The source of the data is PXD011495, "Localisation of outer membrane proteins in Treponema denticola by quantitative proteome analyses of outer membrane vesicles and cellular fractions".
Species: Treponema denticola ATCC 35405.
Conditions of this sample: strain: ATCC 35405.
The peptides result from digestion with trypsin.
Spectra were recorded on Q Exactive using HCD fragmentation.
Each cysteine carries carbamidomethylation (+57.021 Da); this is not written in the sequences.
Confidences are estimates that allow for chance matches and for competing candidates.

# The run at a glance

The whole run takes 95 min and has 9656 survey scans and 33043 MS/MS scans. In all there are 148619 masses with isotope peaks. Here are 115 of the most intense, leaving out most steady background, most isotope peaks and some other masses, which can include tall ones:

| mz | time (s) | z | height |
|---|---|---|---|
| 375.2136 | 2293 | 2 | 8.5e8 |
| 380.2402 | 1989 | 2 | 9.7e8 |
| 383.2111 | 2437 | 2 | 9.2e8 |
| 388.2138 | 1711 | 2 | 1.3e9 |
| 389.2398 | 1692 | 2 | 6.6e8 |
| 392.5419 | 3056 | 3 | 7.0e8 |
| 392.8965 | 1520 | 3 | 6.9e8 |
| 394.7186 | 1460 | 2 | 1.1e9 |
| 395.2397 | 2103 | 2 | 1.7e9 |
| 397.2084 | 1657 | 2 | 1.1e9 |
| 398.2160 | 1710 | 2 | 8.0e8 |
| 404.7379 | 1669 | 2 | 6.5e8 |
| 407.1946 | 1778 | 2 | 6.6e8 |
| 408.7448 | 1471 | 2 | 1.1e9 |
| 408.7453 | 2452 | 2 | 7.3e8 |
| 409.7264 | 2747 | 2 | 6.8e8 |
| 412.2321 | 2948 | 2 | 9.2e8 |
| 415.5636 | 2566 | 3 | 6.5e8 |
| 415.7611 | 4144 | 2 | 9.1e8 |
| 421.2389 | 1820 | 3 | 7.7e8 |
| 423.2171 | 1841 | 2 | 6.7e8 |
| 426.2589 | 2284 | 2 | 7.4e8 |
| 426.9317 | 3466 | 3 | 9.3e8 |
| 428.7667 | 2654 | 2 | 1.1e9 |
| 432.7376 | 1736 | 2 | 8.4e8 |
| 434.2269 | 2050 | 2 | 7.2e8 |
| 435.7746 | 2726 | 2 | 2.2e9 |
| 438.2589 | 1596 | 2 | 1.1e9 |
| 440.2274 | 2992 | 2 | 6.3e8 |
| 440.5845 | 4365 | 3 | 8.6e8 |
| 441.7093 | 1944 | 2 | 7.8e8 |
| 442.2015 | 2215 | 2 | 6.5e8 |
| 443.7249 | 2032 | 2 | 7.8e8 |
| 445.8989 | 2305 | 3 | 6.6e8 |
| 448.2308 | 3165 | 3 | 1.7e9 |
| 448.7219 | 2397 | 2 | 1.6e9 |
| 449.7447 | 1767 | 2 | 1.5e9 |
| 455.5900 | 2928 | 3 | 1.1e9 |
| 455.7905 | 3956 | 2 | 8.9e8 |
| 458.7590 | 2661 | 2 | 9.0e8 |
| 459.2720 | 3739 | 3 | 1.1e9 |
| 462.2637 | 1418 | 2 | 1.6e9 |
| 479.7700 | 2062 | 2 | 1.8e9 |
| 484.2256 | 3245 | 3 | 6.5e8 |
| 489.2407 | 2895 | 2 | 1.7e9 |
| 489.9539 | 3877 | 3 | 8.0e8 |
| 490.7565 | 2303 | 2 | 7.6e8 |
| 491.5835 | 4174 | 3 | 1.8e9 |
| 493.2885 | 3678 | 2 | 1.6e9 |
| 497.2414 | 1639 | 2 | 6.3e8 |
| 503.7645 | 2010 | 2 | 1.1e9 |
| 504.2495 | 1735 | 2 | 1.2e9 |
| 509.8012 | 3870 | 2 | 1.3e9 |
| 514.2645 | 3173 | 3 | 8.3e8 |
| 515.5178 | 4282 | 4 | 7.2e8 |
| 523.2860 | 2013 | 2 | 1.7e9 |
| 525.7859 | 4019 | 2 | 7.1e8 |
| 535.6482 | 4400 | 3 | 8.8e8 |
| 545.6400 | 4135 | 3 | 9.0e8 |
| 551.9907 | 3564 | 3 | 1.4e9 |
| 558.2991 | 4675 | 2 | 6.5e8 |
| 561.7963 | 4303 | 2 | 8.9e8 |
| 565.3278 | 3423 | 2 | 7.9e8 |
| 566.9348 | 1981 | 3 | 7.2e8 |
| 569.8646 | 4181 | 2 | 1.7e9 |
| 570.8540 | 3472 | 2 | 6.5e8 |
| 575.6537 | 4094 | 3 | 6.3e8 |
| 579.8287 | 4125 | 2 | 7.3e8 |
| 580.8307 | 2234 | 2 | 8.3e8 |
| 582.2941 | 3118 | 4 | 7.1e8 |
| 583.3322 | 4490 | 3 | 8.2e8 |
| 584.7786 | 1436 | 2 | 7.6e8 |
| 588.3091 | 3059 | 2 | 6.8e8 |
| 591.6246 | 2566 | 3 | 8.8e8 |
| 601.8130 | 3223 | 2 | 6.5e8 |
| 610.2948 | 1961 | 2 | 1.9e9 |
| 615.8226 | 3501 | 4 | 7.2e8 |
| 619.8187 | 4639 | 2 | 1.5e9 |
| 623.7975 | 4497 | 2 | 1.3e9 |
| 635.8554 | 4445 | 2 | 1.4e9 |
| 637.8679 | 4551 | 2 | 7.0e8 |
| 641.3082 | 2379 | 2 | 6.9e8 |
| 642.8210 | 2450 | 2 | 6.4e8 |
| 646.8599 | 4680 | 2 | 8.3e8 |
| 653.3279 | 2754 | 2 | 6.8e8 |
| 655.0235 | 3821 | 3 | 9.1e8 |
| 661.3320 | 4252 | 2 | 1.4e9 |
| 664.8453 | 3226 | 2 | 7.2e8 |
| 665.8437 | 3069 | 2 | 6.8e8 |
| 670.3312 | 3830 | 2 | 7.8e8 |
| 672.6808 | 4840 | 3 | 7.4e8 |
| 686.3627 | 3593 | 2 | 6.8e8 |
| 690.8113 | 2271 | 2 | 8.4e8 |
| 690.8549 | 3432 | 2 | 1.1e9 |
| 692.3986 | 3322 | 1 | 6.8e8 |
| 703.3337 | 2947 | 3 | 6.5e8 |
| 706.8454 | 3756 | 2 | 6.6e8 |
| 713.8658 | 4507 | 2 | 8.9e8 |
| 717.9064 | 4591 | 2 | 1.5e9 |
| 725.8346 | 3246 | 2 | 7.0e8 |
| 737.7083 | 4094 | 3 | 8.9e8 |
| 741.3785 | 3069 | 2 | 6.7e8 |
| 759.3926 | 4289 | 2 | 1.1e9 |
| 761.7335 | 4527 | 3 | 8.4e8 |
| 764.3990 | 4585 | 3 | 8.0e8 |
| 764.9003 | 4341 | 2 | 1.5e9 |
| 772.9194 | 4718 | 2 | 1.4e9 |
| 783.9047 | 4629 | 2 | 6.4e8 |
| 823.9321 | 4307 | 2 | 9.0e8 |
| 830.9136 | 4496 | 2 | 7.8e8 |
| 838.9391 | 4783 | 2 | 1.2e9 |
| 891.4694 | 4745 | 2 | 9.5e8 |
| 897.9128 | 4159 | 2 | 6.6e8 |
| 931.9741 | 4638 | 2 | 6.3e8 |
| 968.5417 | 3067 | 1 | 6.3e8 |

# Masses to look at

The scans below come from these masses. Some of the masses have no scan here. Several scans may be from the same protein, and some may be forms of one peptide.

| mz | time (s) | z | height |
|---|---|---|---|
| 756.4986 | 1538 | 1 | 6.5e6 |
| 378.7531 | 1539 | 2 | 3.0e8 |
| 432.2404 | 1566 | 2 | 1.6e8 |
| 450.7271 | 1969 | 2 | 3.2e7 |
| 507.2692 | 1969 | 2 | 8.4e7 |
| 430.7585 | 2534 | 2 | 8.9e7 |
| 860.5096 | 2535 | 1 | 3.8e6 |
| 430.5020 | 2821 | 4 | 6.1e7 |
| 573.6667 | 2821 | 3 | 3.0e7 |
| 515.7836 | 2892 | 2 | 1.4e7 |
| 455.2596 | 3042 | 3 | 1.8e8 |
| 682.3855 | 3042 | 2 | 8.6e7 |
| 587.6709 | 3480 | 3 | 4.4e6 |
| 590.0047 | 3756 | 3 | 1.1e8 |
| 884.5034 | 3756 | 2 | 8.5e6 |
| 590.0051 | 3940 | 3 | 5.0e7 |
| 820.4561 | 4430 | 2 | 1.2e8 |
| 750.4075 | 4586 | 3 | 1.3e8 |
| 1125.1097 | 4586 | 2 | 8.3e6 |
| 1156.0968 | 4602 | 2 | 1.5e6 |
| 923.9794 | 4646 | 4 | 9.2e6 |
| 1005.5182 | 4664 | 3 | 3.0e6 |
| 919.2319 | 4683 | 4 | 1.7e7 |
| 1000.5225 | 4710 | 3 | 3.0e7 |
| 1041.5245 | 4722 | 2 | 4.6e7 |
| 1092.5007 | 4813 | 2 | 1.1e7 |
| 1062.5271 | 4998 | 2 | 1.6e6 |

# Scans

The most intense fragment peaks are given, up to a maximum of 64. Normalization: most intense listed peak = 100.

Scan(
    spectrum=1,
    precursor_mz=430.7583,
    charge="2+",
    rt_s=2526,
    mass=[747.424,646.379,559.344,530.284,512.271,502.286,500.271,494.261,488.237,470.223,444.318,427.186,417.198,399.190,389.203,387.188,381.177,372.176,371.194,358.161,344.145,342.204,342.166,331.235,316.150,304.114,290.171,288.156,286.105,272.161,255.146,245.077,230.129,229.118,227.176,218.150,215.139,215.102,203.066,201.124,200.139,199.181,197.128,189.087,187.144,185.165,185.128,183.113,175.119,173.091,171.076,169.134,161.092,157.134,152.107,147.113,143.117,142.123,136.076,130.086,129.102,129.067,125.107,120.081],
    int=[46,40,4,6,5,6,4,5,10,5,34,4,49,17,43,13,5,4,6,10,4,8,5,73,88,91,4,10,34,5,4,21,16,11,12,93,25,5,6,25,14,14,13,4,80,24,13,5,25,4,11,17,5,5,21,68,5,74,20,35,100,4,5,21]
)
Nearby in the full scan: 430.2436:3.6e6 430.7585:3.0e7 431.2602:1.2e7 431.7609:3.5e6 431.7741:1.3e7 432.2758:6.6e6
Matched peaks: [(147.11, "y_1"), (218.15, "y_2"), (331.24, "y_3"), (444.32, "y_4"), (559.34, "y_5"), (646.38, "y_6"), (747.42, "y_7"), (215.14, "b_2"), (417.20, "b_4"), (530.28, "b_5"), (129.10, "y_1-H2O"), (130.09, "y_1-NH3"), (200.14, "y_2-H2O"), (201.12, "y_2-NH3"), (197.13, "b_2-H2O"), (399.19, "b_4-H2O"), (512.27, "b_5-H2O"), (187.14, "a_2"), (389.20, "a_4"), (502.29, "a_5"), (157.13, "int. LA-CO"), (161.09, "int. TS-CO"), (171.08, "int. TS-H2O"), (185.13, "int. LA"), (189.09, "int. TS"), (199.18, "int. IL-CO"), (203.07, "int. SD"), (227.18, "int. IL"), (229.12, "int. DI"), (286.11, "int. TSD-H2O"), (304.11, "int. TSD"), (316.15, "int. SDI"), (342.20, "int. DIL")]
Proposed sequence: ITSDILAK
ID confidence: 99%
Also possible: n/a

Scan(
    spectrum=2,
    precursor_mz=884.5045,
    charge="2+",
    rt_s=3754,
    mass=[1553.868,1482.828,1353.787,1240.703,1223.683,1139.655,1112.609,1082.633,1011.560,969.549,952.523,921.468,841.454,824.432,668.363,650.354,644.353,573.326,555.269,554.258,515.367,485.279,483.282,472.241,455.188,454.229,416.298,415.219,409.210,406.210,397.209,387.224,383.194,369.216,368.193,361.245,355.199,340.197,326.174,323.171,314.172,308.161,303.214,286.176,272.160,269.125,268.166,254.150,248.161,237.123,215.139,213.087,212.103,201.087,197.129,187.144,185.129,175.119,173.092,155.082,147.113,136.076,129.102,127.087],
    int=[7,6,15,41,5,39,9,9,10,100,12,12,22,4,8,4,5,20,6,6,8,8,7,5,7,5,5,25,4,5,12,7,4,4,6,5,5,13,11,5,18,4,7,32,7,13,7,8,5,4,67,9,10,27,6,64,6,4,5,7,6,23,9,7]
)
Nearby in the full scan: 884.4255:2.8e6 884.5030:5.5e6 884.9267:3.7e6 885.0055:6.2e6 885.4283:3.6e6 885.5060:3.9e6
Matched peaks: [(147.11, "y_1"), (303.21, "y_2"), (416.30, "y_3"), (515.37, "y_4"), (969.55, "y_8"), (485.28, "y_8^2"), (1082.63, "y_9"), (1139.66, "y_10"), (1240.70, "y_11"), (1353.79, "y_12"), (1482.83, "y_13"), (1553.87, "y_14"), (215.14, "b_2"), (286.18, "b_3"), (415.22, "b_4"), (129.10, "y_1-H2O"), (952.52, "y_8-NH3"), (1223.68, "y_11-NH3"), (197.13, "b_2-H2O"), (268.17, "b_3-H2O"), (397.21, "b_4-H2O"), (668.36, "b_7-H2O"), (187.14, "a_2"), (387.22, "a_4"), (173.09, "int. AE-CO"), (185.13, "int. LA"), (201.09, "int. AE"), (212.10, "int. PN"), (254.15, "int. LTG-H2O"), (272.16, "int. LTG"), (314.17, "int. LAE"), (369.22, "int. TGLP"), (455.19, "int. PNNE"), (554.26, "int. PNNEV")]
Proposed sequence: TLAELTGLPNNEVIRK
ID confidence: 99%
Also possible: n/a
Probable second peptide in the scan: GPNVMQGYYNAPDLTK, 2+, precursor 884.42. Ions: b_2 155.08, y_2 248.16, b_3 269.13, y_3 361.25, b_4 368.19, y_5 573.33, y_8 921.47

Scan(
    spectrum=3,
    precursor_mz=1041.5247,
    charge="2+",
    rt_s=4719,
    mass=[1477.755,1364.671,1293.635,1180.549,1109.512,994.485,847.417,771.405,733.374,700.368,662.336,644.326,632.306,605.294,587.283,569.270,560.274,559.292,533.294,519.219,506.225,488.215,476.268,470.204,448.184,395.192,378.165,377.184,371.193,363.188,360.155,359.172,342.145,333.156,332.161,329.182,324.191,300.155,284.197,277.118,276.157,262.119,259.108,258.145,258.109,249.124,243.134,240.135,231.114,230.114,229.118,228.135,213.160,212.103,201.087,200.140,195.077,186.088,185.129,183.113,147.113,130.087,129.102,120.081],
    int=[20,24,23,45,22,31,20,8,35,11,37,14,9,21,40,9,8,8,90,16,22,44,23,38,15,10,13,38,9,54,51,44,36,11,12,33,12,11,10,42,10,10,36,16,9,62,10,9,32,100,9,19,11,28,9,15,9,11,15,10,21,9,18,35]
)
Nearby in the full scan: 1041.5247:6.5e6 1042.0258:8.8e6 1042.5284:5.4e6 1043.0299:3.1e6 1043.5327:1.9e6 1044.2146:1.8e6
Matched peaks: [(147.11, "y_1"), (276.16, "y_2"), (363.19, "y_3"), (476.27, "y_4"), (533.29, "y_5"), (662.34, "y_6"), (733.37, "y_7"), (847.42, "y_8"), (994.49, "y_9"), (1109.51, "y_10"), (1180.55, "y_11"), (1293.64, "y_12"), (1364.67, "y_13"), (1477.76, "y_14"), (277.12, "b_2"), (378.17, "b_3"), (506.23, "b_4"), (605.29, "b_5"), (129.10, "y_1-H2O"), (130.09, "y_1-NH3"), (258.15, "y_2-H2O"), (644.33, "y_6-H2O"), (259.11, "b_2-H2O"), (360.16, "b_3-H2O"), (488.22, "b_4-H2O"), (587.28, "b_5-H2O"), (700.37, "b_6-H2O"), (771.41, "b_7-H2O"), (249.12, "a_2"), (185.13, "int. LA"), (186.09, "int. NA"), (200.14, "int. QV-CO"), (201.09, "int. AE"), (212.10, "int. TQ-H2O"), (213.16, "int. VL"), (228.14, "int. QV"), (230.11, "int. TQ"), (258.11, "int. AEG"), (262.12, "int. FN"), (284.20, "int. VLA"), (300.16, "int. IAD"), (329.18, "int. TQV"), (333.16, "int. FNA"), (359.17, "int. FTQ-H2O"), (371.19, "int. AIAD"), (377.18, "int. FTQ"), (448.18, "int. ADFN"), (120.08, "F immonium")]
Proposed sequence: EFTQVLAIADFNAEGLSEK
ID confidence: 99%
Also possible: n/a

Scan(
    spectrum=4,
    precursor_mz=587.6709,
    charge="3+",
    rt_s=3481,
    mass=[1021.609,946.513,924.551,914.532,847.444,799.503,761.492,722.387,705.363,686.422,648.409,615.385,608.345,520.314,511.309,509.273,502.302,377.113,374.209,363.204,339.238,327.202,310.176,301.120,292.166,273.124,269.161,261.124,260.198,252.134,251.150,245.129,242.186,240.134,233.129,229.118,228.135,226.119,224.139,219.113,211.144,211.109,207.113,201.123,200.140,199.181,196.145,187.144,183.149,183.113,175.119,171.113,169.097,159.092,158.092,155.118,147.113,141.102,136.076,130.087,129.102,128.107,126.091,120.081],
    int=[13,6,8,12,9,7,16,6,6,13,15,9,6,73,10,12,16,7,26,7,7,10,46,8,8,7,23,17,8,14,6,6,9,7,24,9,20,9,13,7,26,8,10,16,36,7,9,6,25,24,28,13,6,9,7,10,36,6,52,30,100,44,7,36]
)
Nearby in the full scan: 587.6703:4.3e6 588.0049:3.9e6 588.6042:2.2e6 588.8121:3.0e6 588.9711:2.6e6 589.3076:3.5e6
Matched peaks: [(147.11, "y_1"), (310.18, "y_2"), (520.31, "y_4"), (648.41, "y_5"), (761.49, "y_6"), (924.55, "y_7"), (1021.61, "y_8"), (511.31, "y_8^2"), (129.10, "y_1-H2O"), (130.09, "y_1-NH3"), (292.17, "y_2-H2O"), (502.30, "y_4-H2O"), (252.13, "b_2-H2O"), (509.27, "b_4-H2O"), (608.35, "b_5-H2O"), (722.39, "b_6-H2O"), (128.11, "a_1"), (339.24, "int. LKP"), (374.21, "int. PYL"), (136.08, "Y immonium")]
Proposed sequence: (ac)-INKEVNPYLKPIYK
ID confidence: 70%
Also possible: INK(ac)EVNPYLKPIYK (20%)
These differ only in where the modification sits.

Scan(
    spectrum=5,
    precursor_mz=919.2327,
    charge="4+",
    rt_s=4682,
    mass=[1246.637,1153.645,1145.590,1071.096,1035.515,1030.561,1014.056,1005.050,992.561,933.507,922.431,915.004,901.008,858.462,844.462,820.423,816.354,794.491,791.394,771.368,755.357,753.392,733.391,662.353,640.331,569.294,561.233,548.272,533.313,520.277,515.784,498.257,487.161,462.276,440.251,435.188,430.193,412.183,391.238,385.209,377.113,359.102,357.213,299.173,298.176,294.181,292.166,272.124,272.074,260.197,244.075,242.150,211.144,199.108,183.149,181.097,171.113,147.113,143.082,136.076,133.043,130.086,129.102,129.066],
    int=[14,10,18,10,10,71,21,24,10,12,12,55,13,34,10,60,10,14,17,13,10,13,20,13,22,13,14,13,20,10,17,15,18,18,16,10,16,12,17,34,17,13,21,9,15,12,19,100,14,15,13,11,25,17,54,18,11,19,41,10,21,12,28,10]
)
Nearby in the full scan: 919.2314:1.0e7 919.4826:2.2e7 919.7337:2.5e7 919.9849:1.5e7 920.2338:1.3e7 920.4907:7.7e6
Matched peaks: [(147.11, "y_1"), (260.20, "y_2"), (391.24, "y_3"), (462.28, "y_4"), (533.31, "y_5"), (662.35, "y_6"), (733.39, "y_7"), (820.42, "y_8"), (933.51, "y_9"), (1030.56, "y_10"), (515.78, "y_10^2"), (1145.59, "y_11"), (1246.64, "y_12"), (143.08, "b_2"), (272.12, "b_3"), (385.21, "b_4"), (548.27, "b_5"), (791.39, "b_7"), (922.43, "b_8"), (1035.52, "b_9"), (753.39, "b_13^2"), (858.46, "b_15^2"), (915.00, "b_16^2"), (1014.06, "b_18^2"), (129.10, "y_1-H2O"), (130.09, "y_1-NH3"), (1005.05, "b_18-H2O^2"), (357.21, "a_4"), (520.28, "a_5"), (171.11, "int. PT-CO"), (181.10, "int. PT-H2O"), (183.15, "int. PI-CO"), (199.11, "int. PT"), (211.14, "int. PI"), (242.15, "int. IQ"), (292.17, "int. YK"), (298.18, "int. PIS"), (359.10, "int. CTD-H2O"), (377.11, "int. CTD"), (440.25, "int. PTIQ"), (498.26, "int. PISAE"), (569.29, "int. PISAEA"), (133.04, "C(cam) immonium"), (136.08, "Y immonium")]
Proposed sequence: AAEIYKDMISQVRPIIPTIQCTDPISAEAAMIK
ID confidence: 99%
Also possible: n/a

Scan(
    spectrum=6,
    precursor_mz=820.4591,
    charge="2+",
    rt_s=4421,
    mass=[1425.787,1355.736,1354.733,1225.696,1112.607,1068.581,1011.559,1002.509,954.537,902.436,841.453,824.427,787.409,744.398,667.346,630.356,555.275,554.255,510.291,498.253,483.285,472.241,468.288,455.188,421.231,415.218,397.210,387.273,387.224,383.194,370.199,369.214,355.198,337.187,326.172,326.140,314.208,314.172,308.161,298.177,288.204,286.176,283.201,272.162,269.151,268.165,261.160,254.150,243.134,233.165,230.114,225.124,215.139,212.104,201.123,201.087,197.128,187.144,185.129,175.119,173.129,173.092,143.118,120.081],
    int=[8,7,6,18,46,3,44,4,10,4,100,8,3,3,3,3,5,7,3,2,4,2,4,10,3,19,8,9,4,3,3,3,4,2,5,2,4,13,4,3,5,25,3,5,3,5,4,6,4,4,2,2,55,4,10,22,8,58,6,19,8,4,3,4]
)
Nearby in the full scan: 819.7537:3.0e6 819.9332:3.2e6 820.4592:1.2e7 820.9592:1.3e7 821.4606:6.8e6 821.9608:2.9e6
Relative to scan 2, this peptide measures about 128.09 Da lighter. Recurring here: that scan's b_2, b_3 and b_4. Moved by the same mass, divided by the ion's charge: scan 2's y_2 to 175.12 (y_1 here), y_3 to 288.20 (y_2 here), y_4 to 387.27 (y_3 here), y_8 to 841.45 (y_7 here), y_8^2 to 421.23 (y_7^2 here).
Matched peaks: [(175.12, "y_1"), (288.20, "y_2"), (387.27, "y_3"), (630.36, "y_5"), (744.40, "y_6"), (841.45, "y_7"), (421.23, "y_7^2"), (954.54, "y_8"), (1011.56, "y_9"), (1112.61, "y_10"), (1225.70, "y_11"), (1354.73, "y_12"), (215.14, "b_2"), (286.18, "b_3"), (415.22, "b_4"), (824.43, "y_7-NH3"), (197.13, "b_2-H2O"), (268.17, "b_3-H2O"), (397.21, "b_4-H2O"), (510.29, "b_5-H2O"), (187.14, "a_2"), (387.22, "a_4"), (173.09, "int. AE-CO"), (185.13, "int. LA"), (201.09, "int. AE"), (212.10, "int. PN"), (225.12, "int. EL-H2O"), (243.13, "int. EL"), (254.15, "int. LTG-H2O"), (272.16, "int. LTG"), (314.17, "int. LAE"), (369.21, "int. TGLP"), (455.19, "int. PNNE"), (554.26, "int. PNNEV"), (667.35, "int. PNNEVI"), (1355.74, "y_12 isotope")]
Proposed sequence: TLAELTGLPNNEVIR
ID confidence: 99%
Also possible: n/a

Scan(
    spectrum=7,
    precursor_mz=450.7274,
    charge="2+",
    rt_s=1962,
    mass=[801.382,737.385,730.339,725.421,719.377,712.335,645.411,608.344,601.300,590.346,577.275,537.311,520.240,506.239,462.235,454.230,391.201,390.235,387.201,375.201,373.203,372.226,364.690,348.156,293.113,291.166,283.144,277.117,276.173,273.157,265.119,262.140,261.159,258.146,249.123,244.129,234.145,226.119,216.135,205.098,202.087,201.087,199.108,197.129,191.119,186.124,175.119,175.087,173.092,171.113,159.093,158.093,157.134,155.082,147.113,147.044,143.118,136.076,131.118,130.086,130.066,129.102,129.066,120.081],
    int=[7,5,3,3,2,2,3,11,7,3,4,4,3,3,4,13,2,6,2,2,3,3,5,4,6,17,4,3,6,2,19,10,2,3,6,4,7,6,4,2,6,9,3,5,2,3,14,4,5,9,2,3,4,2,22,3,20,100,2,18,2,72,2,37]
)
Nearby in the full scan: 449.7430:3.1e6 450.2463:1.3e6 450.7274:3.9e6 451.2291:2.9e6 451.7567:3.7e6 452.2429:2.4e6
Matched peaks: [(147.11, "y_1"), (262.14, "y_2"), (390.24, "y_3"), (608.34, "y_5"), (737.39, "y_6"), (293.11, "b_2"), (129.10, "y_1-H2O"), (130.09, "y_1-NH3"), (244.13, "y_2-H2O"), (372.23, "y_3-H2O"), (719.38, "y_6-H2O"), (265.12, "a_2"), (173.09, "int. EA-CO"), (201.09, "int. EA"), (276.17, "int. FK"), (348.16, "int. EAF"), (391.20, "int. FKD"), (462.24, "int. AFKD"), (120.08, "F immonium"), (136.08, "Y immonium")]
Proposed sequence: YEAFKDK
ID confidence: 99%
Also possible: n/a

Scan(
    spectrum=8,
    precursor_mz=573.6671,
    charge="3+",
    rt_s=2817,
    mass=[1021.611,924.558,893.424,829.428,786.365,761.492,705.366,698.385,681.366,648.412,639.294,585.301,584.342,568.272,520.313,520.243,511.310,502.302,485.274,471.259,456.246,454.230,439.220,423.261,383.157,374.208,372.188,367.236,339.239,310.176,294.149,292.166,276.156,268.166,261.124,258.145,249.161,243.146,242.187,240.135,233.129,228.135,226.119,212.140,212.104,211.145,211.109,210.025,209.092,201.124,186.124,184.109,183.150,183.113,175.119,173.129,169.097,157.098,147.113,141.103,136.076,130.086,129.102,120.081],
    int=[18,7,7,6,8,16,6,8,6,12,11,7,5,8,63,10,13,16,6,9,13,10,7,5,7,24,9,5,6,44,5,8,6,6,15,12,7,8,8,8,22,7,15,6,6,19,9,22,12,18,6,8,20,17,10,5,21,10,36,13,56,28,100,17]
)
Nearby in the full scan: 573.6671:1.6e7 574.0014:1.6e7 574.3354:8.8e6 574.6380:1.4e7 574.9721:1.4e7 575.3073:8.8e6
Matched peaks: [(147.11, "y_1"), (310.18, "y_2"), (423.26, "y_3"), (520.31, "y_4"), (648.41, "y_5"), (761.49, "y_6"), (924.56, "y_7"), (1021.61, "y_8"), (511.31, "y_8^2"), (228.14, "b_2"), (485.27, "b_4"), (584.34, "b_5"), (698.39, "b_6"), (129.10, "y_1-H2O"), (130.09, "y_1-NH3"), (292.17, "y_2-H2O"), (502.30, "y_4-H2O"), (211.11, "b_2-NH3"), (681.37, "b_6-NH3"), (339.24, "int. LKP"), (372.19, "int. NKE"), (374.21, "int. PYL"), (471.26, "int. NKEV"), (136.08, "Y immonium")]
Proposed sequence: INKEVNPYLKPIYK
ID confidence: 99%
Also possible: n/a

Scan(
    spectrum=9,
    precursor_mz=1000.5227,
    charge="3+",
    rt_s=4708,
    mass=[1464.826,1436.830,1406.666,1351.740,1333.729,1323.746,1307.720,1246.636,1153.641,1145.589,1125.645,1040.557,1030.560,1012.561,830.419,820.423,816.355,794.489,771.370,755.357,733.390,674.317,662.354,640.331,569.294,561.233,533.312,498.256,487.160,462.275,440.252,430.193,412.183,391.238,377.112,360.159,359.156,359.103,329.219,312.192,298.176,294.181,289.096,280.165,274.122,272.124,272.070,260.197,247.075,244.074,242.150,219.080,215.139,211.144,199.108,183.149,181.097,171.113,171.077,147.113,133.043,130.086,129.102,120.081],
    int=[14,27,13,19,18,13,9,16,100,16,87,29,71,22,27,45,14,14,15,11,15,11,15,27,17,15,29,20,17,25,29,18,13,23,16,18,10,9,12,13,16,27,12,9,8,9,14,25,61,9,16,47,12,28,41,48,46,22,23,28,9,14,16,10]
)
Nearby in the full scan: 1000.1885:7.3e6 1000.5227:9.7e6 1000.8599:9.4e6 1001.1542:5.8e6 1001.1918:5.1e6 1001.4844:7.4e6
Matched peaks: [(147.11, "y_1"), (260.20, "y_2"), (391.24, "y_3"), (462.28, "y_4"), (533.31, "y_5"), (662.35, "y_6"), (733.39, "y_7"), (820.42, "y_8"), (1030.56, "y_10"), (1145.59, "y_11"), (1246.64, "y_12"), (1406.67, "y_13"), (247.08, "b_2"), (360.16, "b_3"), (674.32, "b_6"), (830.42, "b_7"), (1040.56, "b_9"), (1153.64, "b_10"), (1351.74, "b_12"), (1464.83, "b_13"), (129.10, "y_1-H2O"), (130.09, "y_1-NH3"), (1333.73, "b_12-H2O"), (219.08, "a_2"), (1012.56, "a_9"), (1125.65, "a_10"), (1323.75, "a_12"), (1436.83, "a_13"), (171.11, "int. PT-CO"), (181.10, "int. PT-H2O"), (183.15, "int. PI-CO"), (199.11, "int. PT"), (211.14, "int. PI"), (215.14, "int. TI"), (242.15, "int. IQ"), (272.12, "int. AEA"), (274.12, "int. AAM"), (280.17, "int. PIS-H2O"), (289.10, "int. QC"), (294.18, "int. IPT-H2O"), (298.18, "int. PIS"), (312.19, "int. IPT"), (359.10, "int. CTD-H2O"), (359.16, "int. SAEA"), (377.11, "int. CTD"), (440.25, "int. PTIQ"), (498.26, "int. PISAE"), (569.29, "int. PISAEA"), (133.04, "C(cam) immonium")]
Proposed sequence: DMISQVRPIIPTIQCTDPISAEAAMIK via the M+1 peak
ID confidence: 99%
Also possible: n/a

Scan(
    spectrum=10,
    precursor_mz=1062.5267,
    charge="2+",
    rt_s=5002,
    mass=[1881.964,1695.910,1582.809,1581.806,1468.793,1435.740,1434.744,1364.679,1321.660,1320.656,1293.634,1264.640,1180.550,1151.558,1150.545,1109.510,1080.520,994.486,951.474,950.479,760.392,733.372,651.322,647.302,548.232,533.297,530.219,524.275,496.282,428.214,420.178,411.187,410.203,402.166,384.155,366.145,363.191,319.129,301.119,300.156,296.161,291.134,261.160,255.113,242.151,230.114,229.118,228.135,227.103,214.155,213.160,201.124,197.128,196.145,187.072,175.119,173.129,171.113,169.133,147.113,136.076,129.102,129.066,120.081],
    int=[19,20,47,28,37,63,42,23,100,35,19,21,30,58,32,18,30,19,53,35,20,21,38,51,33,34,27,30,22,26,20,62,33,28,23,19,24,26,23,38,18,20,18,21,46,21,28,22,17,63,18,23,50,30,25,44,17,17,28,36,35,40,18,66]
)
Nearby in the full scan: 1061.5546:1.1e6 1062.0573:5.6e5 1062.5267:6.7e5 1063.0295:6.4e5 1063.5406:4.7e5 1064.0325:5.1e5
Compared with scan 3, the neutral mass is about 42.00 Da heavier. Recurring here: scan 3's y_3, y_5, y_7, y_9, y_10, y_11, y_12 and y_13. Shifted by that mass: that scan's b_2 to 319.13, b_3 to 420.18, b_4 to 548.23, b_5 to 647.30.
Matched peaks: [(147.11, "y_1"), (363.19, "y_3"), (533.30, "y_5"), (733.37, "y_7"), (994.49, "y_9"), (1109.51, "y_10"), (1180.55, "y_11"), (1293.63, "y_12"), (1364.68, "y_13"), (319.13, "b_2"), (420.18, "b_3"), (548.23, "b_4"), (647.30, "b_5"), (760.39, "b_6"), (129.10, "y_1-H2O"), (301.12, "b_2-H2O"), (402.17, "b_3-H2O"), (530.22, "b_4-H2O"), (291.13, "a_2"), (300.16, "int. IAD"), (120.08, "F immonium")]
Proposed sequence: (ac)-EFTQVLAIADFNAEGLSEK
ID confidence: 85%
Also possible: n/a

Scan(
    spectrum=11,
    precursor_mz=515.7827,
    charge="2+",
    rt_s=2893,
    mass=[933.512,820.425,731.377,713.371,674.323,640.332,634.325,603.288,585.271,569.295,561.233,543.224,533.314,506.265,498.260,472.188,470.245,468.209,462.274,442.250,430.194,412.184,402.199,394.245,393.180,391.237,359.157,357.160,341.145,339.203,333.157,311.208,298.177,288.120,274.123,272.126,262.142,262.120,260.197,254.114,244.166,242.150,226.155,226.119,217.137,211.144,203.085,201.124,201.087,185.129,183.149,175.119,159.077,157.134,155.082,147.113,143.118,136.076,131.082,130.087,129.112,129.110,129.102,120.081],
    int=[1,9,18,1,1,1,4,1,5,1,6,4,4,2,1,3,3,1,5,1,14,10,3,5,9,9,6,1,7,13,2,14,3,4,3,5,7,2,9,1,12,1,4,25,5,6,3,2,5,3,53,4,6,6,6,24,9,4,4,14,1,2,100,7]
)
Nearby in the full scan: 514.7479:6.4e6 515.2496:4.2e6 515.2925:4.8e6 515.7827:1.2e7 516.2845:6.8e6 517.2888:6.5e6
Compared with scan 5, the neutral mass is about 2643.35 Da lighter. Recurring here: that scan's y_1, y_2, y_3, y_4, y_5, y_8 and y_9.
Matched peaks: [(147.11, "y_1"), (260.20, "y_2"), (391.24, "y_3"), (462.27, "y_4"), (533.31, "y_5"), (820.43, "y_8"), (933.51, "y_9"), (211.14, "b_2"), (298.18, "b_3"), (498.26, "b_5"), (569.30, "b_6"), (640.33, "b_7"), (129.10, "y_1-H2O"), (130.09, "y_1-NH3"), (402.20, "y_8-NH3^2"), (183.15, "a_2"), (254.11, "int. AEA-H2O"), (272.13, "int. AEA"), (274.12, "int. AAM"), (288.12, "int. SAE"), (359.16, "int. SAEA")]
Proposed sequence: PISAEAAMIK
ID confidence: 99%
Also possible: n/a

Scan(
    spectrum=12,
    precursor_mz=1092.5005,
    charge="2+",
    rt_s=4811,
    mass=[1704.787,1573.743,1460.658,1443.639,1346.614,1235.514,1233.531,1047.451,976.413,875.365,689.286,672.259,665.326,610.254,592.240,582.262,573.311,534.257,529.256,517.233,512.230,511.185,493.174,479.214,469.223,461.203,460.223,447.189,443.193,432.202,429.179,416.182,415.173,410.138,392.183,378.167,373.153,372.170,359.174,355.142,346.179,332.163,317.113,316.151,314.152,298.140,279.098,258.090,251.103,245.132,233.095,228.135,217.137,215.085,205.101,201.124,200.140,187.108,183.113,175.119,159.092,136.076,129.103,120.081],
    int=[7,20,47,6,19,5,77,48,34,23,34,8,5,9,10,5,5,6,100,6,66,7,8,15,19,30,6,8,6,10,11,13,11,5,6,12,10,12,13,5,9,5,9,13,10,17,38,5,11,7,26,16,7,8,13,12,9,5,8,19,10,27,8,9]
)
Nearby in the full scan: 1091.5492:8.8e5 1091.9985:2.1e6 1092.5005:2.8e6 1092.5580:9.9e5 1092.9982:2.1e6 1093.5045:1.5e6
Matched peaks: [(175.12, "y_1"), (432.20, "y_3"), (529.26, "y_4"), (689.29, "y_5"), (875.37, "y_6"), (976.41, "y_7"), (1047.45, "y_8"), (1233.53, "y_9"), (1346.61, "y_10"), (1460.66, "y_11"), (1573.74, "y_12"), (1704.79, "y_13"), (279.10, "b_2"), (378.17, "b_3"), (479.21, "b_4"), (610.25, "b_5"), (415.17, "y_3-NH3"), (512.23, "y_4-NH3"), (672.26, "y_5-NH3"), (1443.64, "y_11-NH3"), (461.20, "b_4-H2O"), (592.24, "b_5-H2O"), (251.10, "a_2"), (582.26, "a_5"), (183.11, "int. VT-H2O"), (200.14, "int. IN-CO"), (201.12, "int. VT"), (205.10, "int. TM-CO"), (215.09, "int. TM-H2O"), (217.14, "int. MI-CO"), (228.14, "int. IN"), (233.10, "int. TM"), (245.13, "int. MI"), (258.09, "int. CP"), (298.14, "int. DVT-H2O"), (314.15, "int. VTM-H2O"), (316.15, "int. DVT"), (332.16, "int. VTM"), (346.18, "int. TMI"), (355.14, "int. CPP"), (359.17, "int. MIN"), (447.19, "int. DVTM"), (460.22, "int. TMIN"), (136.08, "Y immonium"), (159.09, "W immonium")]
Proposed sequence: YDVTMINIWATWCPPCR via the M+1 peak
ID confidence: 99%
Also possible: n/a

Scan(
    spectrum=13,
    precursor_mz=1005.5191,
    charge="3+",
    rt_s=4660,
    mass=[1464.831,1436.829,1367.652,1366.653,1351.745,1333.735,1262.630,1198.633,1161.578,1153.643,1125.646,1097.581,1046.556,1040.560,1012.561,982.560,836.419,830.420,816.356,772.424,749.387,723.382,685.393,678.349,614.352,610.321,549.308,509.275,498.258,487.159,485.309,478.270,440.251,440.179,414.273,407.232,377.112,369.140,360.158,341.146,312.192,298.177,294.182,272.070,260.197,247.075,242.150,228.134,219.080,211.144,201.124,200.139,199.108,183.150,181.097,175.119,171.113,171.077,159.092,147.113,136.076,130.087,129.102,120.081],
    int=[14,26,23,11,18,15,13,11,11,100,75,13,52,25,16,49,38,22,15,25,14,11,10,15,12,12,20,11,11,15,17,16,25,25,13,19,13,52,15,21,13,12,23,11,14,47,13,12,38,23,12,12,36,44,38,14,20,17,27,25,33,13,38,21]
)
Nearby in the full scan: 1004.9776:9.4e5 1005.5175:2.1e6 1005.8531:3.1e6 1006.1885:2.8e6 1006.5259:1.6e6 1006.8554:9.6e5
Matched peaks: [(147.11, "y_1"), (260.20, "y_2"), (407.23, "y_3"), (478.27, "y_4"), (549.31, "y_5"), (678.35, "y_6"), (749.39, "y_7"), (836.42, "y_8"), (1046.56, "y_10"), (1161.58, "y_11"), (1262.63, "y_12"), (247.08, "b_2"), (360.16, "b_3"), (830.42, "b_7"), (1040.56, "b_9"), (1153.64, "b_10"), (1351.75, "b_12"), (1464.83, "b_13"), (129.10, "y_1-H2O"), (130.09, "y_1-NH3"), (414.27, "y_4-CH4SO"), (485.31, "y_5-CH4SO"), (614.35, "y_6-CH4SO"), (685.39, "y_7-CH4SO"), (772.42, "y_8-CH4SO"), (982.56, "y_10-CH4SO"), (1097.58, "y_11-CH4SO"), (1198.63, "y_12-CH4SO"), (1333.74, "b_12-H2O"), (219.08, "a_2"), (1012.56, "a_9"), (1125.65, "a_10"), (1436.83, "a_13"), (294.18, "int. IPT-H2O"), (298.18, "int. PIS"), (312.19, "int. IPT"), (377.11, "int. CTD"), (440.25, "int. PTIQ"), (498.26, "int. PISAE")]
Proposed sequence: DMISQVRPIIPTIQCTDPISAEAAM(ox)IK
ID confidence: 99%
Also possible: n/a

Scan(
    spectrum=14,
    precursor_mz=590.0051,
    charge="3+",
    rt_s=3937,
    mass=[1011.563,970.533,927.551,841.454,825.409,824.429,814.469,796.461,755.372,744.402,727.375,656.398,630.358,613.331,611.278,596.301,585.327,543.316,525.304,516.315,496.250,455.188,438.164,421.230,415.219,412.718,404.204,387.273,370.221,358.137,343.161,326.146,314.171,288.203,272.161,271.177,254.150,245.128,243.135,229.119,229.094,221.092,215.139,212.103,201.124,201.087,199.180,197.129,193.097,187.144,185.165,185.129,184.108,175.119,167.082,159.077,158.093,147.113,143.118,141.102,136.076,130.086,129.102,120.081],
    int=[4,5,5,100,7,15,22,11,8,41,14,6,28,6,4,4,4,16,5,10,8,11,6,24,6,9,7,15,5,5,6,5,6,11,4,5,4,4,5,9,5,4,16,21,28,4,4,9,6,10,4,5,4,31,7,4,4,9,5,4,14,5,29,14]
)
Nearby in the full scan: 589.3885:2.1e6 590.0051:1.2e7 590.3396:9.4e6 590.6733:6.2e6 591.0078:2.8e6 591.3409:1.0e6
Against scan 6, this peptide measures about 128.09 Da heavier. Recurring here: that scan's y_1, y_2, y_3, y_5, y_6, y_7, y_7^2 and y_9. Shifted by that mass: scan 6's b_4 to 543.32 (b_5 here).
Matched peaks: [(175.12, "y_1"), (288.20, "y_2"), (387.27, "y_3"), (516.32, "y_4"), (630.36, "y_5"), (744.40, "y_6"), (841.45, "y_7"), (421.23, "y_7^2"), (1011.56, "y_9"), (543.32, "b_5"), (272.16, "b_5^2"), (656.40, "b_6"), (814.47, "b_8"), (927.55, "b_9"), (158.09, "y_1-NH3"), (271.18, "y_2-NH3"), (613.33, "y_5-NH3"), (727.38, "y_6-NH3"), (824.43, "y_7-NH3"), (412.72, "y_7-NH3^2"), (525.30, "b_5-H2O"), (370.22, "b_7-H2O^2"), (796.46, "b_8-H2O"), (159.08, "int. TG"), (184.11, "int. PN-CO"), (185.13, "int. LA"), (187.14, "int. TL-CO"), (197.13, "int. TL-H2O"), (201.09, "int. AE"), (201.12, "int. EV-CO"), (212.10, "int. PN"), (215.14, "int. TL"), (229.09, "int. NN"), (229.12, "int. EV"), (243.14, "int. EL"), (314.17, "int. LAE"), (326.15, "int. PNN"), (343.16, "int. NEV"), (358.14, "int. NNE"), (415.22, "int. TLAE"), (455.19, "int. PNNE")]
Proposed sequence: KTLAELTGLPNNEVIR
ID confidence: 99%
Also possible: n/a

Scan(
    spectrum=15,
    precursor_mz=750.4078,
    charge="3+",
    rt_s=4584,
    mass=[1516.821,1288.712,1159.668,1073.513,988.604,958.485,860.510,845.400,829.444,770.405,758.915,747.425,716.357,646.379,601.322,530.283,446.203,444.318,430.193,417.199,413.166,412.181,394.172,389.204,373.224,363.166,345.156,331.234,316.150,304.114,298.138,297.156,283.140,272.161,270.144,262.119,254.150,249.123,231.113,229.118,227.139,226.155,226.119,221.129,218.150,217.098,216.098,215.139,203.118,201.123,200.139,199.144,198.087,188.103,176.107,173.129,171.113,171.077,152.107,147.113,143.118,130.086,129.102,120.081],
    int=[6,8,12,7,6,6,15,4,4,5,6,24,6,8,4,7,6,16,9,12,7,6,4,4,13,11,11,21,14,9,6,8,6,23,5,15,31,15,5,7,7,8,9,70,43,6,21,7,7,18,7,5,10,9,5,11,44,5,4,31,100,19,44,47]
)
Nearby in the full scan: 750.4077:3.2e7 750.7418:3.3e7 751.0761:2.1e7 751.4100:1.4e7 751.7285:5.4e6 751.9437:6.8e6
Compared with scan 1, the neutral mass is about 1388.70 Da heavier. Shared peaks include scan 1's y_1, y_2, y_3, y_4, y_6 and y_7.
Matched peaks: [(147.11, "y_1"), (218.15, "y_2"), (331.23, "y_3"), (444.32, "y_4"), (646.38, "y_6"), (747.43, "y_7"), (860.51, "y_8"), (988.60, "y_9"), (1159.67, "y_11"), (1288.71, "y_12"), (1516.82, "y_14"), (758.92, "y_14^2"), (171.11, "b_2"), (272.16, "b_3"), (129.10, "y_1-H2O"), (130.09, "y_1-NH3"), (200.14, "y_2-H2O"), (201.12, "y_2-NH3"), (254.15, "b_3-H2O"), (716.36, "b_7-NH3"), (1073.51, "b_10-NH3"), (143.12, "a_2"), (188.10, "int. NT-CO"), (198.09, "int. NT-H2O"), (215.14, "int. LT"), (216.10, "int. NT"), (221.13, "int. TF-CO"), (229.12, "int. DL"), (231.11, "int. TF-H2O"), (249.12, "int. TF"), (262.12, "int. FN"), (298.14, "int. TVD-H2O"), (304.11, "int. TSD"), (316.15, "int. TVD"), (345.16, "int. TFN-H2O"), (363.17, "int. TFN"), (417.20, "int. ITSD"), (430.19, "int. NTVD"), (120.08, "F immonium")]
Proposed sequence: GLTFNTVDLEGNKITSDILAK
ID confidence: 99%
Also possible: n/a

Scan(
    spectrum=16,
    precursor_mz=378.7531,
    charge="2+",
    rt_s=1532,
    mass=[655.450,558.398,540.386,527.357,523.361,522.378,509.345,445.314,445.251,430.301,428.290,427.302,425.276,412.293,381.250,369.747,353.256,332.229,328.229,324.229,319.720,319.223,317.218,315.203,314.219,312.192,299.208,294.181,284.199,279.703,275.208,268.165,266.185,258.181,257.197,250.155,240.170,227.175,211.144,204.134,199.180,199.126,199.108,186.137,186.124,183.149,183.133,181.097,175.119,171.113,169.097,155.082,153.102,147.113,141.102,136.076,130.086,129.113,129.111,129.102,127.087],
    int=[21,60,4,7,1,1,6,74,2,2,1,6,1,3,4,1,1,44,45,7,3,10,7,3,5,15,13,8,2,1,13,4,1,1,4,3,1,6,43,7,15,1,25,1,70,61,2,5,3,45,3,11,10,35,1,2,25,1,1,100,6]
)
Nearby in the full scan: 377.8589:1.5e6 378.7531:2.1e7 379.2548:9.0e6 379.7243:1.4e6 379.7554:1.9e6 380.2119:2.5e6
Matched peaks: [(147.11, "y_1"), (275.21, "y_2"), (332.23, "y_3"), (445.31, "y_4"), (558.40, "y_5"), (279.70, "y_5^2"), (655.45, "y_6"), (328.23, "y_6^2"), (199.11, "b_2"), (312.19, "b_3"), (425.28, "b_4"), (129.10, "y_1-H2O"), (130.09, "y_1-NH3"), (257.20, "y_2-H2O"), (258.18, "y_2-NH3"), (314.22, "y_3-H2O"), (315.20, "y_3-NH3"), (427.30, "y_4-H2O"), (428.29, "y_4-NH3"), (319.72, "y_6-NH3^2"), (181.10, "b_2-H2O"), (294.18, "b_3-H2O"), (171.11, "a_2"), (284.20, "a_3"), (369.75, "prec-H2O^2"), (183.15, "int. PL-CO"), (186.12, "int. GK"), (199.18, "int. LI-CO"), (211.14, "int. PL"), (227.18, "int. LI"), (299.21, "int. IGK"), (324.23, "int. PLI"), (381.25, "int. PLIG"), (412.29, "int. LIGK"), (509.35, "int. PLIGK")]
Proposed sequence: TPLIGKK
ID confidence: 99%
Also possible: n/a

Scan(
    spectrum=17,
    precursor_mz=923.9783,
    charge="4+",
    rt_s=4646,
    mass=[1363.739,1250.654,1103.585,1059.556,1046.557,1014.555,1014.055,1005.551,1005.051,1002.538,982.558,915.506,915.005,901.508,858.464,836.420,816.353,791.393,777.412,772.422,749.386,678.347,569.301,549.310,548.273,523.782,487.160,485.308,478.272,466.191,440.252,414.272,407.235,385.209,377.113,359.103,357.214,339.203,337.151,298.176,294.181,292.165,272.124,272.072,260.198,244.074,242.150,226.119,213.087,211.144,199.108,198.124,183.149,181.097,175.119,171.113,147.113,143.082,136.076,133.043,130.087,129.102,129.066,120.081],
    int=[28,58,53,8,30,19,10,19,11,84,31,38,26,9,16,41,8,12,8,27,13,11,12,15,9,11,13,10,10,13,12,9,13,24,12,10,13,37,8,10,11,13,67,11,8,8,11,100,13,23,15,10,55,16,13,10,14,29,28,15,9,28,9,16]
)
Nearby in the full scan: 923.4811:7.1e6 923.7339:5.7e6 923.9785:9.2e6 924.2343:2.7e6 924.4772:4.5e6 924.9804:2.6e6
Matched peaks: [(147.11, "y_1"), (260.20, "y_2"), (407.24, "y_3"), (478.27, "y_4"), (549.31, "y_5"), (678.35, "y_6"), (749.39, "y_7"), (836.42, "y_8"), (1046.56, "y_10"), (523.78, "y_10^2"), (143.08, "b_2"), (272.12, "b_3"), (385.21, "b_4"), (548.27, "b_5"), (791.39, "b_7"), (858.46, "b_15^2"), (915.01, "b_16^2"), (1014.06, "b_18^2"), (129.10, "y_1-H2O"), (130.09, "y_1-NH3"), (414.27, "y_4-CH4SO"), (485.31, "y_5-CH4SO"), (772.42, "y_8-CH4SO"), (982.56, "y_10-CH4SO"), (1005.05, "b_18-H2O^2"), (1005.55, "b_18-NH3^2"), (357.21, "a_4"), (298.18, "int. PIS"), (359.10, "int. CTD-H2O"), (377.11, "int. CTD"), (133.04, "C(cam) immonium"), (136.08, "Y immonium"), (915.51, "b_16^2 isotope"), (1014.56, "b_18^2 isotope")]
Proposed sequence: AAEIYKDMISQVRPIIPTIQ(deam)CTDPISAEAAM(ox)IK via the M+2 peak
ID confidence: 65%
Also possible: AAEIYKDMISQVRPIIPTIQCTDPISAEAAM(ox)IK via the M+3 peak (20%)
Either deamidation, or the instrument picked a heavier isotope.

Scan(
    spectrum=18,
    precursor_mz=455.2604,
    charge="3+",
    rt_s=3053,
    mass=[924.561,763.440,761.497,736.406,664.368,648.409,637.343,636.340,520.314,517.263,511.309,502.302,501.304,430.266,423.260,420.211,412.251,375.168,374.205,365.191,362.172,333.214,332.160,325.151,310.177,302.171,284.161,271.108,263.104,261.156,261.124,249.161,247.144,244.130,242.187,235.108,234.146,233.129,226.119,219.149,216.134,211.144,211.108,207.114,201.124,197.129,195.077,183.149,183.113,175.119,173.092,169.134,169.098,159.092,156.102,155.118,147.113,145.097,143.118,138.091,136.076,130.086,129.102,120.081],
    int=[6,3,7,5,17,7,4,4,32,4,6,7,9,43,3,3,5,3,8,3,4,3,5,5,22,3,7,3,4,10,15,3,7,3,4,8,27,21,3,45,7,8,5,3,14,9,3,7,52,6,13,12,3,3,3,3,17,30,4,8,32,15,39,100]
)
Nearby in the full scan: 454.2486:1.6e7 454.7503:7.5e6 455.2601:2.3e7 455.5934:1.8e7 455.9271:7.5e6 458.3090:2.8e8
Against scan 8, this peptide measures about 355.22 Da lighter. Recurring here: scan 8's y_1, y_2, y_3, y_4, y_5, y_6, y_7 and y_8^2.
Matched peaks: [(147.11, "y_1"), (310.18, "y_2"), (423.26, "y_3"), (520.31, "y_4"), (648.41, "y_5"), (761.50, "y_6"), (924.56, "y_7"), (511.31, "y_8^2"), (129.10, "y_1-H2O"), (130.09, "y_1-NH3"), (502.30, "y_4-H2O"), (211.11, "b_2-H2O"), (325.15, "b_3-H2O"), (201.12, "a_2"), (374.21, "int. PYL"), (375.17, "int. NPY"), (136.08, "Y immonium")]
Proposed sequence: EVNPYLKPIYK
ID confidence: 99%
Also possible: n/a

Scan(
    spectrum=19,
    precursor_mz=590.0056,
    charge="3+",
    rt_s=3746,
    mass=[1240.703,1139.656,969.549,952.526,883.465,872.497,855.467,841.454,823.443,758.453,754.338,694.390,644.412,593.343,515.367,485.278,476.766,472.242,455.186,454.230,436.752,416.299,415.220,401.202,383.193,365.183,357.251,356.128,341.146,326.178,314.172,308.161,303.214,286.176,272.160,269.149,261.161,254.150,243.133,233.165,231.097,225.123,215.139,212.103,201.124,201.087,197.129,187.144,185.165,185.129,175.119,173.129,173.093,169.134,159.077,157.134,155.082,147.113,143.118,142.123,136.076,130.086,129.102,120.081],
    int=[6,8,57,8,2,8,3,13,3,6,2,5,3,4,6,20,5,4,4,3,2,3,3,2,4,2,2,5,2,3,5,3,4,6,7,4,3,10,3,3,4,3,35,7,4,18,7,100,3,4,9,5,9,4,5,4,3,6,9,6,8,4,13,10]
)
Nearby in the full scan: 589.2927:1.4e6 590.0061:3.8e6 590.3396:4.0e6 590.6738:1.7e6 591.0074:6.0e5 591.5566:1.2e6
Same neutral mass as scan 2, in a different charge state and at about the same time. The peaks in common include scan 2's y_1, y_2, y_3, y_4, y_8, y_8^2, y_10 and y_11.
Matched peaks: [(147.11, "y_1"), (303.21, "y_2"), (416.30, "y_3"), (515.37, "y_4"), (644.41, "y_5"), (758.45, "y_6"), (872.50, "y_7"), (436.75, "y_7^2"), (969.55, "y_8"), (485.28, "y_8^2"), (1139.66, "y_10"), (1240.70, "y_11"), (215.14, "b_2"), (286.18, "b_3"), (415.22, "b_4"), (129.10, "y_1-H2O"), (130.09, "y_1-NH3"), (855.47, "y_7-NH3"), (952.53, "y_8-NH3"), (476.77, "y_8-NH3^2"), (197.13, "b_2-H2O"), (187.14, "a_2"), (157.13, "int. LA-CO"), (159.08, "int. TG"), (173.09, "int. AE-CO"), (185.13, "int. LA"), (201.09, "int. AE"), (212.10, "int. PN"), (225.12, "int. EL-H2O"), (243.13, "int. EL"), (254.15, "int. LTG-H2O"), (272.16, "int. LTG"), (314.17, "int. LAE"), (401.20, "int. ELTG"), (455.19, "int. PNNE")]
Proposed sequence: TLAELTGLPNNEVIRK
ID confidence: 99%
Also possible: n/a

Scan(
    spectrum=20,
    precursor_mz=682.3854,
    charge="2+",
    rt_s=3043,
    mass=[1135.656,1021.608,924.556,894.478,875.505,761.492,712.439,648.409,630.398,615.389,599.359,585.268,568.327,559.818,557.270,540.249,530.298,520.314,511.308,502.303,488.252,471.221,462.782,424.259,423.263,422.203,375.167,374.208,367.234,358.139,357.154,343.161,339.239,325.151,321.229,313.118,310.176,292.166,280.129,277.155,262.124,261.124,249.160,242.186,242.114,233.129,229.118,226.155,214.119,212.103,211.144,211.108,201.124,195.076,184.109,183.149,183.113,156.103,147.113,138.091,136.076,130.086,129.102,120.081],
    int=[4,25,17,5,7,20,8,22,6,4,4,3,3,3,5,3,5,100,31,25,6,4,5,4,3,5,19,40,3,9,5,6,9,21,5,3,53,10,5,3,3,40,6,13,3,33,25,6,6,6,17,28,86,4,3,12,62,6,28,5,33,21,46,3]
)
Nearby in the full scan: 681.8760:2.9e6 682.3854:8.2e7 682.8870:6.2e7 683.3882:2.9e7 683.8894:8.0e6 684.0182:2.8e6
Same neutral mass as scan 18, in a different charge state and at about the same time. Recurring here: that scan's y_1, y_2, y_3, y_4, y_5, y_6, y_7 and y_8^2.
Matched peaks: [(147.11, "y_1"), (310.18, "y_2"), (423.26, "y_3"), (520.31, "y_4"), (648.41, "y_5"), (761.49, "y_6"), (924.56, "y_7"), (462.78, "y_7^2"), (1021.61, "y_8"), (511.31, "y_8^2"), (1135.66, "y_9"), (568.33, "y_9^2"), (229.12, "b_2"), (343.16, "b_3"), (129.10, "y_1-H2O"), (130.09, "y_1-NH3"), (292.17, "y_2-H2O"), (502.30, "y_4-H2O"), (559.82, "y_9-NH3^2"), (211.11, "b_2-H2O"), (325.15, "b_3-H2O"), (422.20, "b_4-H2O"), (585.27, "b_5-H2O"), (201.12, "a_2"), (183.15, "int. PI-CO"), (184.11, "int. NP-CO"), (211.14, "int. PI"), (212.10, "int. NP"), (214.12, "int. VN"), (226.16, "int. KP"), (233.13, "int. PY-CO"), (242.19, "int. LK"), (249.16, "int. YL-CO"), (261.12, "int. PY"), (277.16, "int. YL"), (339.24, "int. LKP"), (374.21, "int. PYL"), (375.17, "int. NPY"), (488.25, "int. NPYL"), (599.36, "int. PYLKP"), (712.44, "int. PYLKPI"), (136.08, "Y immonium")]
Proposed sequence: EVNPYLKPIYK
ID confidence: 99%
Also possible: n/a

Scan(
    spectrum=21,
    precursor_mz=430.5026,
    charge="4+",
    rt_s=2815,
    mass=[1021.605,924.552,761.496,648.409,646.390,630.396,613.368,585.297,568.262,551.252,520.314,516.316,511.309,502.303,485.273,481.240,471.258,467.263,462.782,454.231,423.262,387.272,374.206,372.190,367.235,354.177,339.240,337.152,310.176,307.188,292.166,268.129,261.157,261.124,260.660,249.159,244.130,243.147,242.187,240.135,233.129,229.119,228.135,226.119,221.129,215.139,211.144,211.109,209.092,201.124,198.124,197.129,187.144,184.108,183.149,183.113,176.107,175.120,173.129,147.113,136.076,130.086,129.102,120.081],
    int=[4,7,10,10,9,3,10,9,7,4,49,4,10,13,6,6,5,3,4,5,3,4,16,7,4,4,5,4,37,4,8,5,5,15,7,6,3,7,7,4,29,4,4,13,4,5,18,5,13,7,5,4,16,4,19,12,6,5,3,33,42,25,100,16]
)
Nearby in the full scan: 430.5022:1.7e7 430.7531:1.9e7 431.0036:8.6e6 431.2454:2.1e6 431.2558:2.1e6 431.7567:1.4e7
Same neutral mass as scan 8, at another charge and at about the same time. The peaks in common include scan 8's y_2, y_3, y_4, y_5, y_6, y_7, y_8 and y_8^2.
Matched peaks: [(147.11, "y_1"), (310.18, "y_2"), (423.26, "y_3"), (520.31, "y_4"), (260.66, "y_4^2"), (648.41, "y_5"), (761.50, "y_6"), (924.55, "y_7"), (462.78, "y_7^2"), (1021.61, "y_8"), (511.31, "y_8^2"), (228.14, "b_2"), (485.27, "b_4"), (129.10, "y_1-H2O"), (130.09, "y_1-NH3"), (292.17, "y_2-H2O"), (502.30, "y_4-H2O"), (211.11, "b_2-NH3"), (467.26, "b_4-H2O"), (339.24, "int. LKP"), (354.18, "int. NKE-H2O"), (372.19, "int. NKE"), (374.21, "int. PYL"), (471.26, "int. NKEV"), (136.08, "Y immonium")]
Proposed sequence: INKEVNPYLKPIYK
ID confidence: 99%
Also possible: n/a

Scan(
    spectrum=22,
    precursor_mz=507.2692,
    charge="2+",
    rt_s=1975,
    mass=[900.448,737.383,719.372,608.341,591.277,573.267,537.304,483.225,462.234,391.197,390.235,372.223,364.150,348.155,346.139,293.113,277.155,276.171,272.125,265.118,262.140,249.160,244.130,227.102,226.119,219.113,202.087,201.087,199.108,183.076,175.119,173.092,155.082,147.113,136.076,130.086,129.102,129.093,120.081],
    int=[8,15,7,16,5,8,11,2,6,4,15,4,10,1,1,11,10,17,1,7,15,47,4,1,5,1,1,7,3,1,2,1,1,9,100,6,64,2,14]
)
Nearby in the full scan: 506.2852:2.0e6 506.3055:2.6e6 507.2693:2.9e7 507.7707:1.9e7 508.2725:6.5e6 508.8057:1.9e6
Against scan 7, this peptide measures about 113.08 Da heavier. The two peak together, so the shorter may have broken off the longer in the ion source. The peaks in common include scan 7's y_1, y_2, y_3, y_5 and y_6.
Matched peaks: [(147.11, "y_1"), (262.14, "y_2"), (390.24, "y_3"), (537.30, "y_4"), (608.34, "y_5"), (737.38, "y_6"), (900.45, "y_7"), (277.16, "b_2"), (129.10, "y_1-H2O"), (130.09, "y_1-NH3"), (244.13, "y_2-H2O"), (372.22, "y_3-H2O"), (719.37, "y_6-H2O"), (249.16, "a_2"), (173.09, "int. EA-CO"), (183.08, "int. EA-H2O"), (201.09, "int. EA"), (219.11, "int. AF"), (265.12, "int. YE-CO"), (276.17, "int. FK"), (293.11, "int. YE"), (346.14, "int. YEA-H2O"), (348.16, "int. EAF"), (364.15, "int. YEA"), (391.20, "int. FKD"), (462.23, "int. AFKD"), (120.08, "F immonium"), (136.08, "Y immonium")]
Proposed sequence: LYEAFKDK
ID confidence: 99%
Also possible: n/a

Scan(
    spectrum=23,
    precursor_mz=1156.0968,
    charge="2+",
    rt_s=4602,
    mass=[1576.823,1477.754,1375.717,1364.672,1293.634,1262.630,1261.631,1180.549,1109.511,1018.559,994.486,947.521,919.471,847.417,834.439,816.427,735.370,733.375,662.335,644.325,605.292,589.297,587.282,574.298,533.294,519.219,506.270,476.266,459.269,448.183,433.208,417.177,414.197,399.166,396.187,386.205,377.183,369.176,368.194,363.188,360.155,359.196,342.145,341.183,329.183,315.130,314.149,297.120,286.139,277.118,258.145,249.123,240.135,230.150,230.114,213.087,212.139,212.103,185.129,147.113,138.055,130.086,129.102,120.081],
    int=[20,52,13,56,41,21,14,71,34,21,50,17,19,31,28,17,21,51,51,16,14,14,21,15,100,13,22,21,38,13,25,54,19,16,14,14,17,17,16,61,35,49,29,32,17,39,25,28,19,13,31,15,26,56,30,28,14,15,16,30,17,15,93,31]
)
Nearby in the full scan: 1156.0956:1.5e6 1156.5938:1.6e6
Compared with scan 3, this peptide measures about 229.14 Da heavier. The peaks in common include scan 3's y_7, y_8, y_9, y_10, y_11, y_12, y_13 and y_14. Shifted by that mass: scan 3's b_4 to 735.37 (b_6 here), b_5 to 834.44 (b_7 here).
Matched peaks: [(147.11, "y_1"), (363.19, "y_3"), (533.29, "y_5"), (662.34, "y_6"), (733.38, "y_7"), (847.42, "y_8"), (994.49, "y_9"), (1109.51, "y_10"), (1180.55, "y_11"), (1293.63, "y_12"), (1364.67, "y_13"), (1477.75, "y_14"), (1576.82, "y_15"), (230.15, "b_2"), (359.20, "b_3"), (735.37, "b_6"), (834.44, "b_7"), (947.52, "b_8"), (1018.56, "b_9"), (129.10, "y_1-H2O"), (130.09, "y_1-NH3"), (258.15, "y_2-H2O"), (644.33, "y_6-H2O"), (212.14, "b_2-H2O"), (341.18, "b_3-H2O"), (589.30, "b_5-H2O"), (816.43, "b_7-H2O"), (185.13, "int. LA"), (212.10, "int. TQ-H2O"), (230.11, "int. TQ"), (249.12, "int. FT"), (277.12, "int. EF"), (297.12, "int. NAE-H2O"), (315.13, "int. NAE"), (329.18, "int. TQV"), (377.18, "int. FTQ"), (448.18, "int. ADFN"), (120.08, "F immonium")]
Proposed sequence: TKEFTQVLAIADFNAEGLSEK
ID confidence: 99%
Also possible: n/a

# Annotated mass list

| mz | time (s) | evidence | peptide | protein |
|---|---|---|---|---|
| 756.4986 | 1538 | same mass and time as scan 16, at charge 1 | TPLIGKK | Conserved domain protein (Q73K53) |
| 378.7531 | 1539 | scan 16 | TPLIGKK | Conserved domain protein (Q73K53) |
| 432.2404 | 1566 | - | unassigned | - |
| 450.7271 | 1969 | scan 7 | YEAFKDK | Conserved domain protein (Q73K53) |
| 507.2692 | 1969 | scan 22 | LYEAFKDK | Conserved domain protein (Q73K53) |
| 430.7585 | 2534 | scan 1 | ITSDILAK | Conserved domain protein (Q73K53) |
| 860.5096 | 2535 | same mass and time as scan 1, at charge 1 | ITSDILAK | Conserved domain protein (Q73K53) |
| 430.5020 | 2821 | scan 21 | INKEVNPYLKPIYK | Conserved domain protein (Q73K53) |
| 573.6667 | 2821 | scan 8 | INKEVNPYLKPIYK | Conserved domain protein (Q73K53) |
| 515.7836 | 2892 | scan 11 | PISAEAAMIK | Conserved domain protein (Q73K53) |
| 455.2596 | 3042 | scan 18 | EVNPYLKPIYK | Conserved domain protein (Q73K53) |
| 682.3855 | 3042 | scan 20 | EVNPYLKPIYK | Conserved domain protein (Q73K53) |
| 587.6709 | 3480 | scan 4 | (ac)-INKEVNPYLKPIYK (site uncertain) | Conserved domain protein (Q73K53) |
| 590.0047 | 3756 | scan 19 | TLAELTGLPNNEVIRK | Conserved domain protein (Q73K53) |
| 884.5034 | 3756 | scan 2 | TLAELTGLPNNEVIRK | Conserved domain protein (Q73K53) |
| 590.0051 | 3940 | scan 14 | KTLAELTGLPNNEVIR | Conserved domain protein (Q73K53) |
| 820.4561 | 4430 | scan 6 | TLAELTGLPNNEVIR | Conserved domain protein (Q73K53) |
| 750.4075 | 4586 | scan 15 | GLTFNTVDLEGNKITSDILAK | Conserved domain protein (Q73K53) |
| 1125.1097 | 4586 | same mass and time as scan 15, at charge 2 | GLTFNTVDLEGNKITSDILAK | Conserved domain protein (Q73K53) |
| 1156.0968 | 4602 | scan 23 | TKEFTQVLAIADFNAEGLSEK | Conserved domain protein (Q73K53) |
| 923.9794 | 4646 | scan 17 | AAEIYKDMISQVRPIIPTIQ(deam)CTDPISAEAAM(ox)IK via the M+2 peak (uncertain) | Conserved domain protein (Q73K53) |
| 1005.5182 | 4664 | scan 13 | DMISQVRPIIPTIQCTDPISAEAAM(ox)IK | Conserved domain protein (Q73K53) |
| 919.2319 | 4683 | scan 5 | AAEIYKDMISQVRPIIPTIQCTDPISAEAAMIK | Conserved domain protein (Q73K53) |
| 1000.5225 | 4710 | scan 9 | DMISQVRPIIPTIQCTDPISAEAAMIK via the M+1 peak | Conserved domain protein (Q73K53) |
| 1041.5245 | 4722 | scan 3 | EFTQVLAIADFNAEGLSEK | Conserved domain protein (Q73K53) |
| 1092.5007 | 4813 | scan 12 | YDVTMINIWATWCPPCR via the M+1 peak | Conserved domain protein (Q73K53) |
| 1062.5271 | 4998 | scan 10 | (ac)-EFTQVLAIADFNAEGLSEK | Conserved domain protein (Q73K53) |

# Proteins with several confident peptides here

- Scans 1, 2, 3, 4, 5, 6, 7, 8, 9, 10, 11, 12, 13, 14, 15, 16, 17, 18, 19, 20, 21, 22 and 23: 16 peptides of Conserved domain protein (TDE_2369, Q73K53). These scans cover residues 118-131, 137-213, 217-254 and 263-270 of its 365 residues.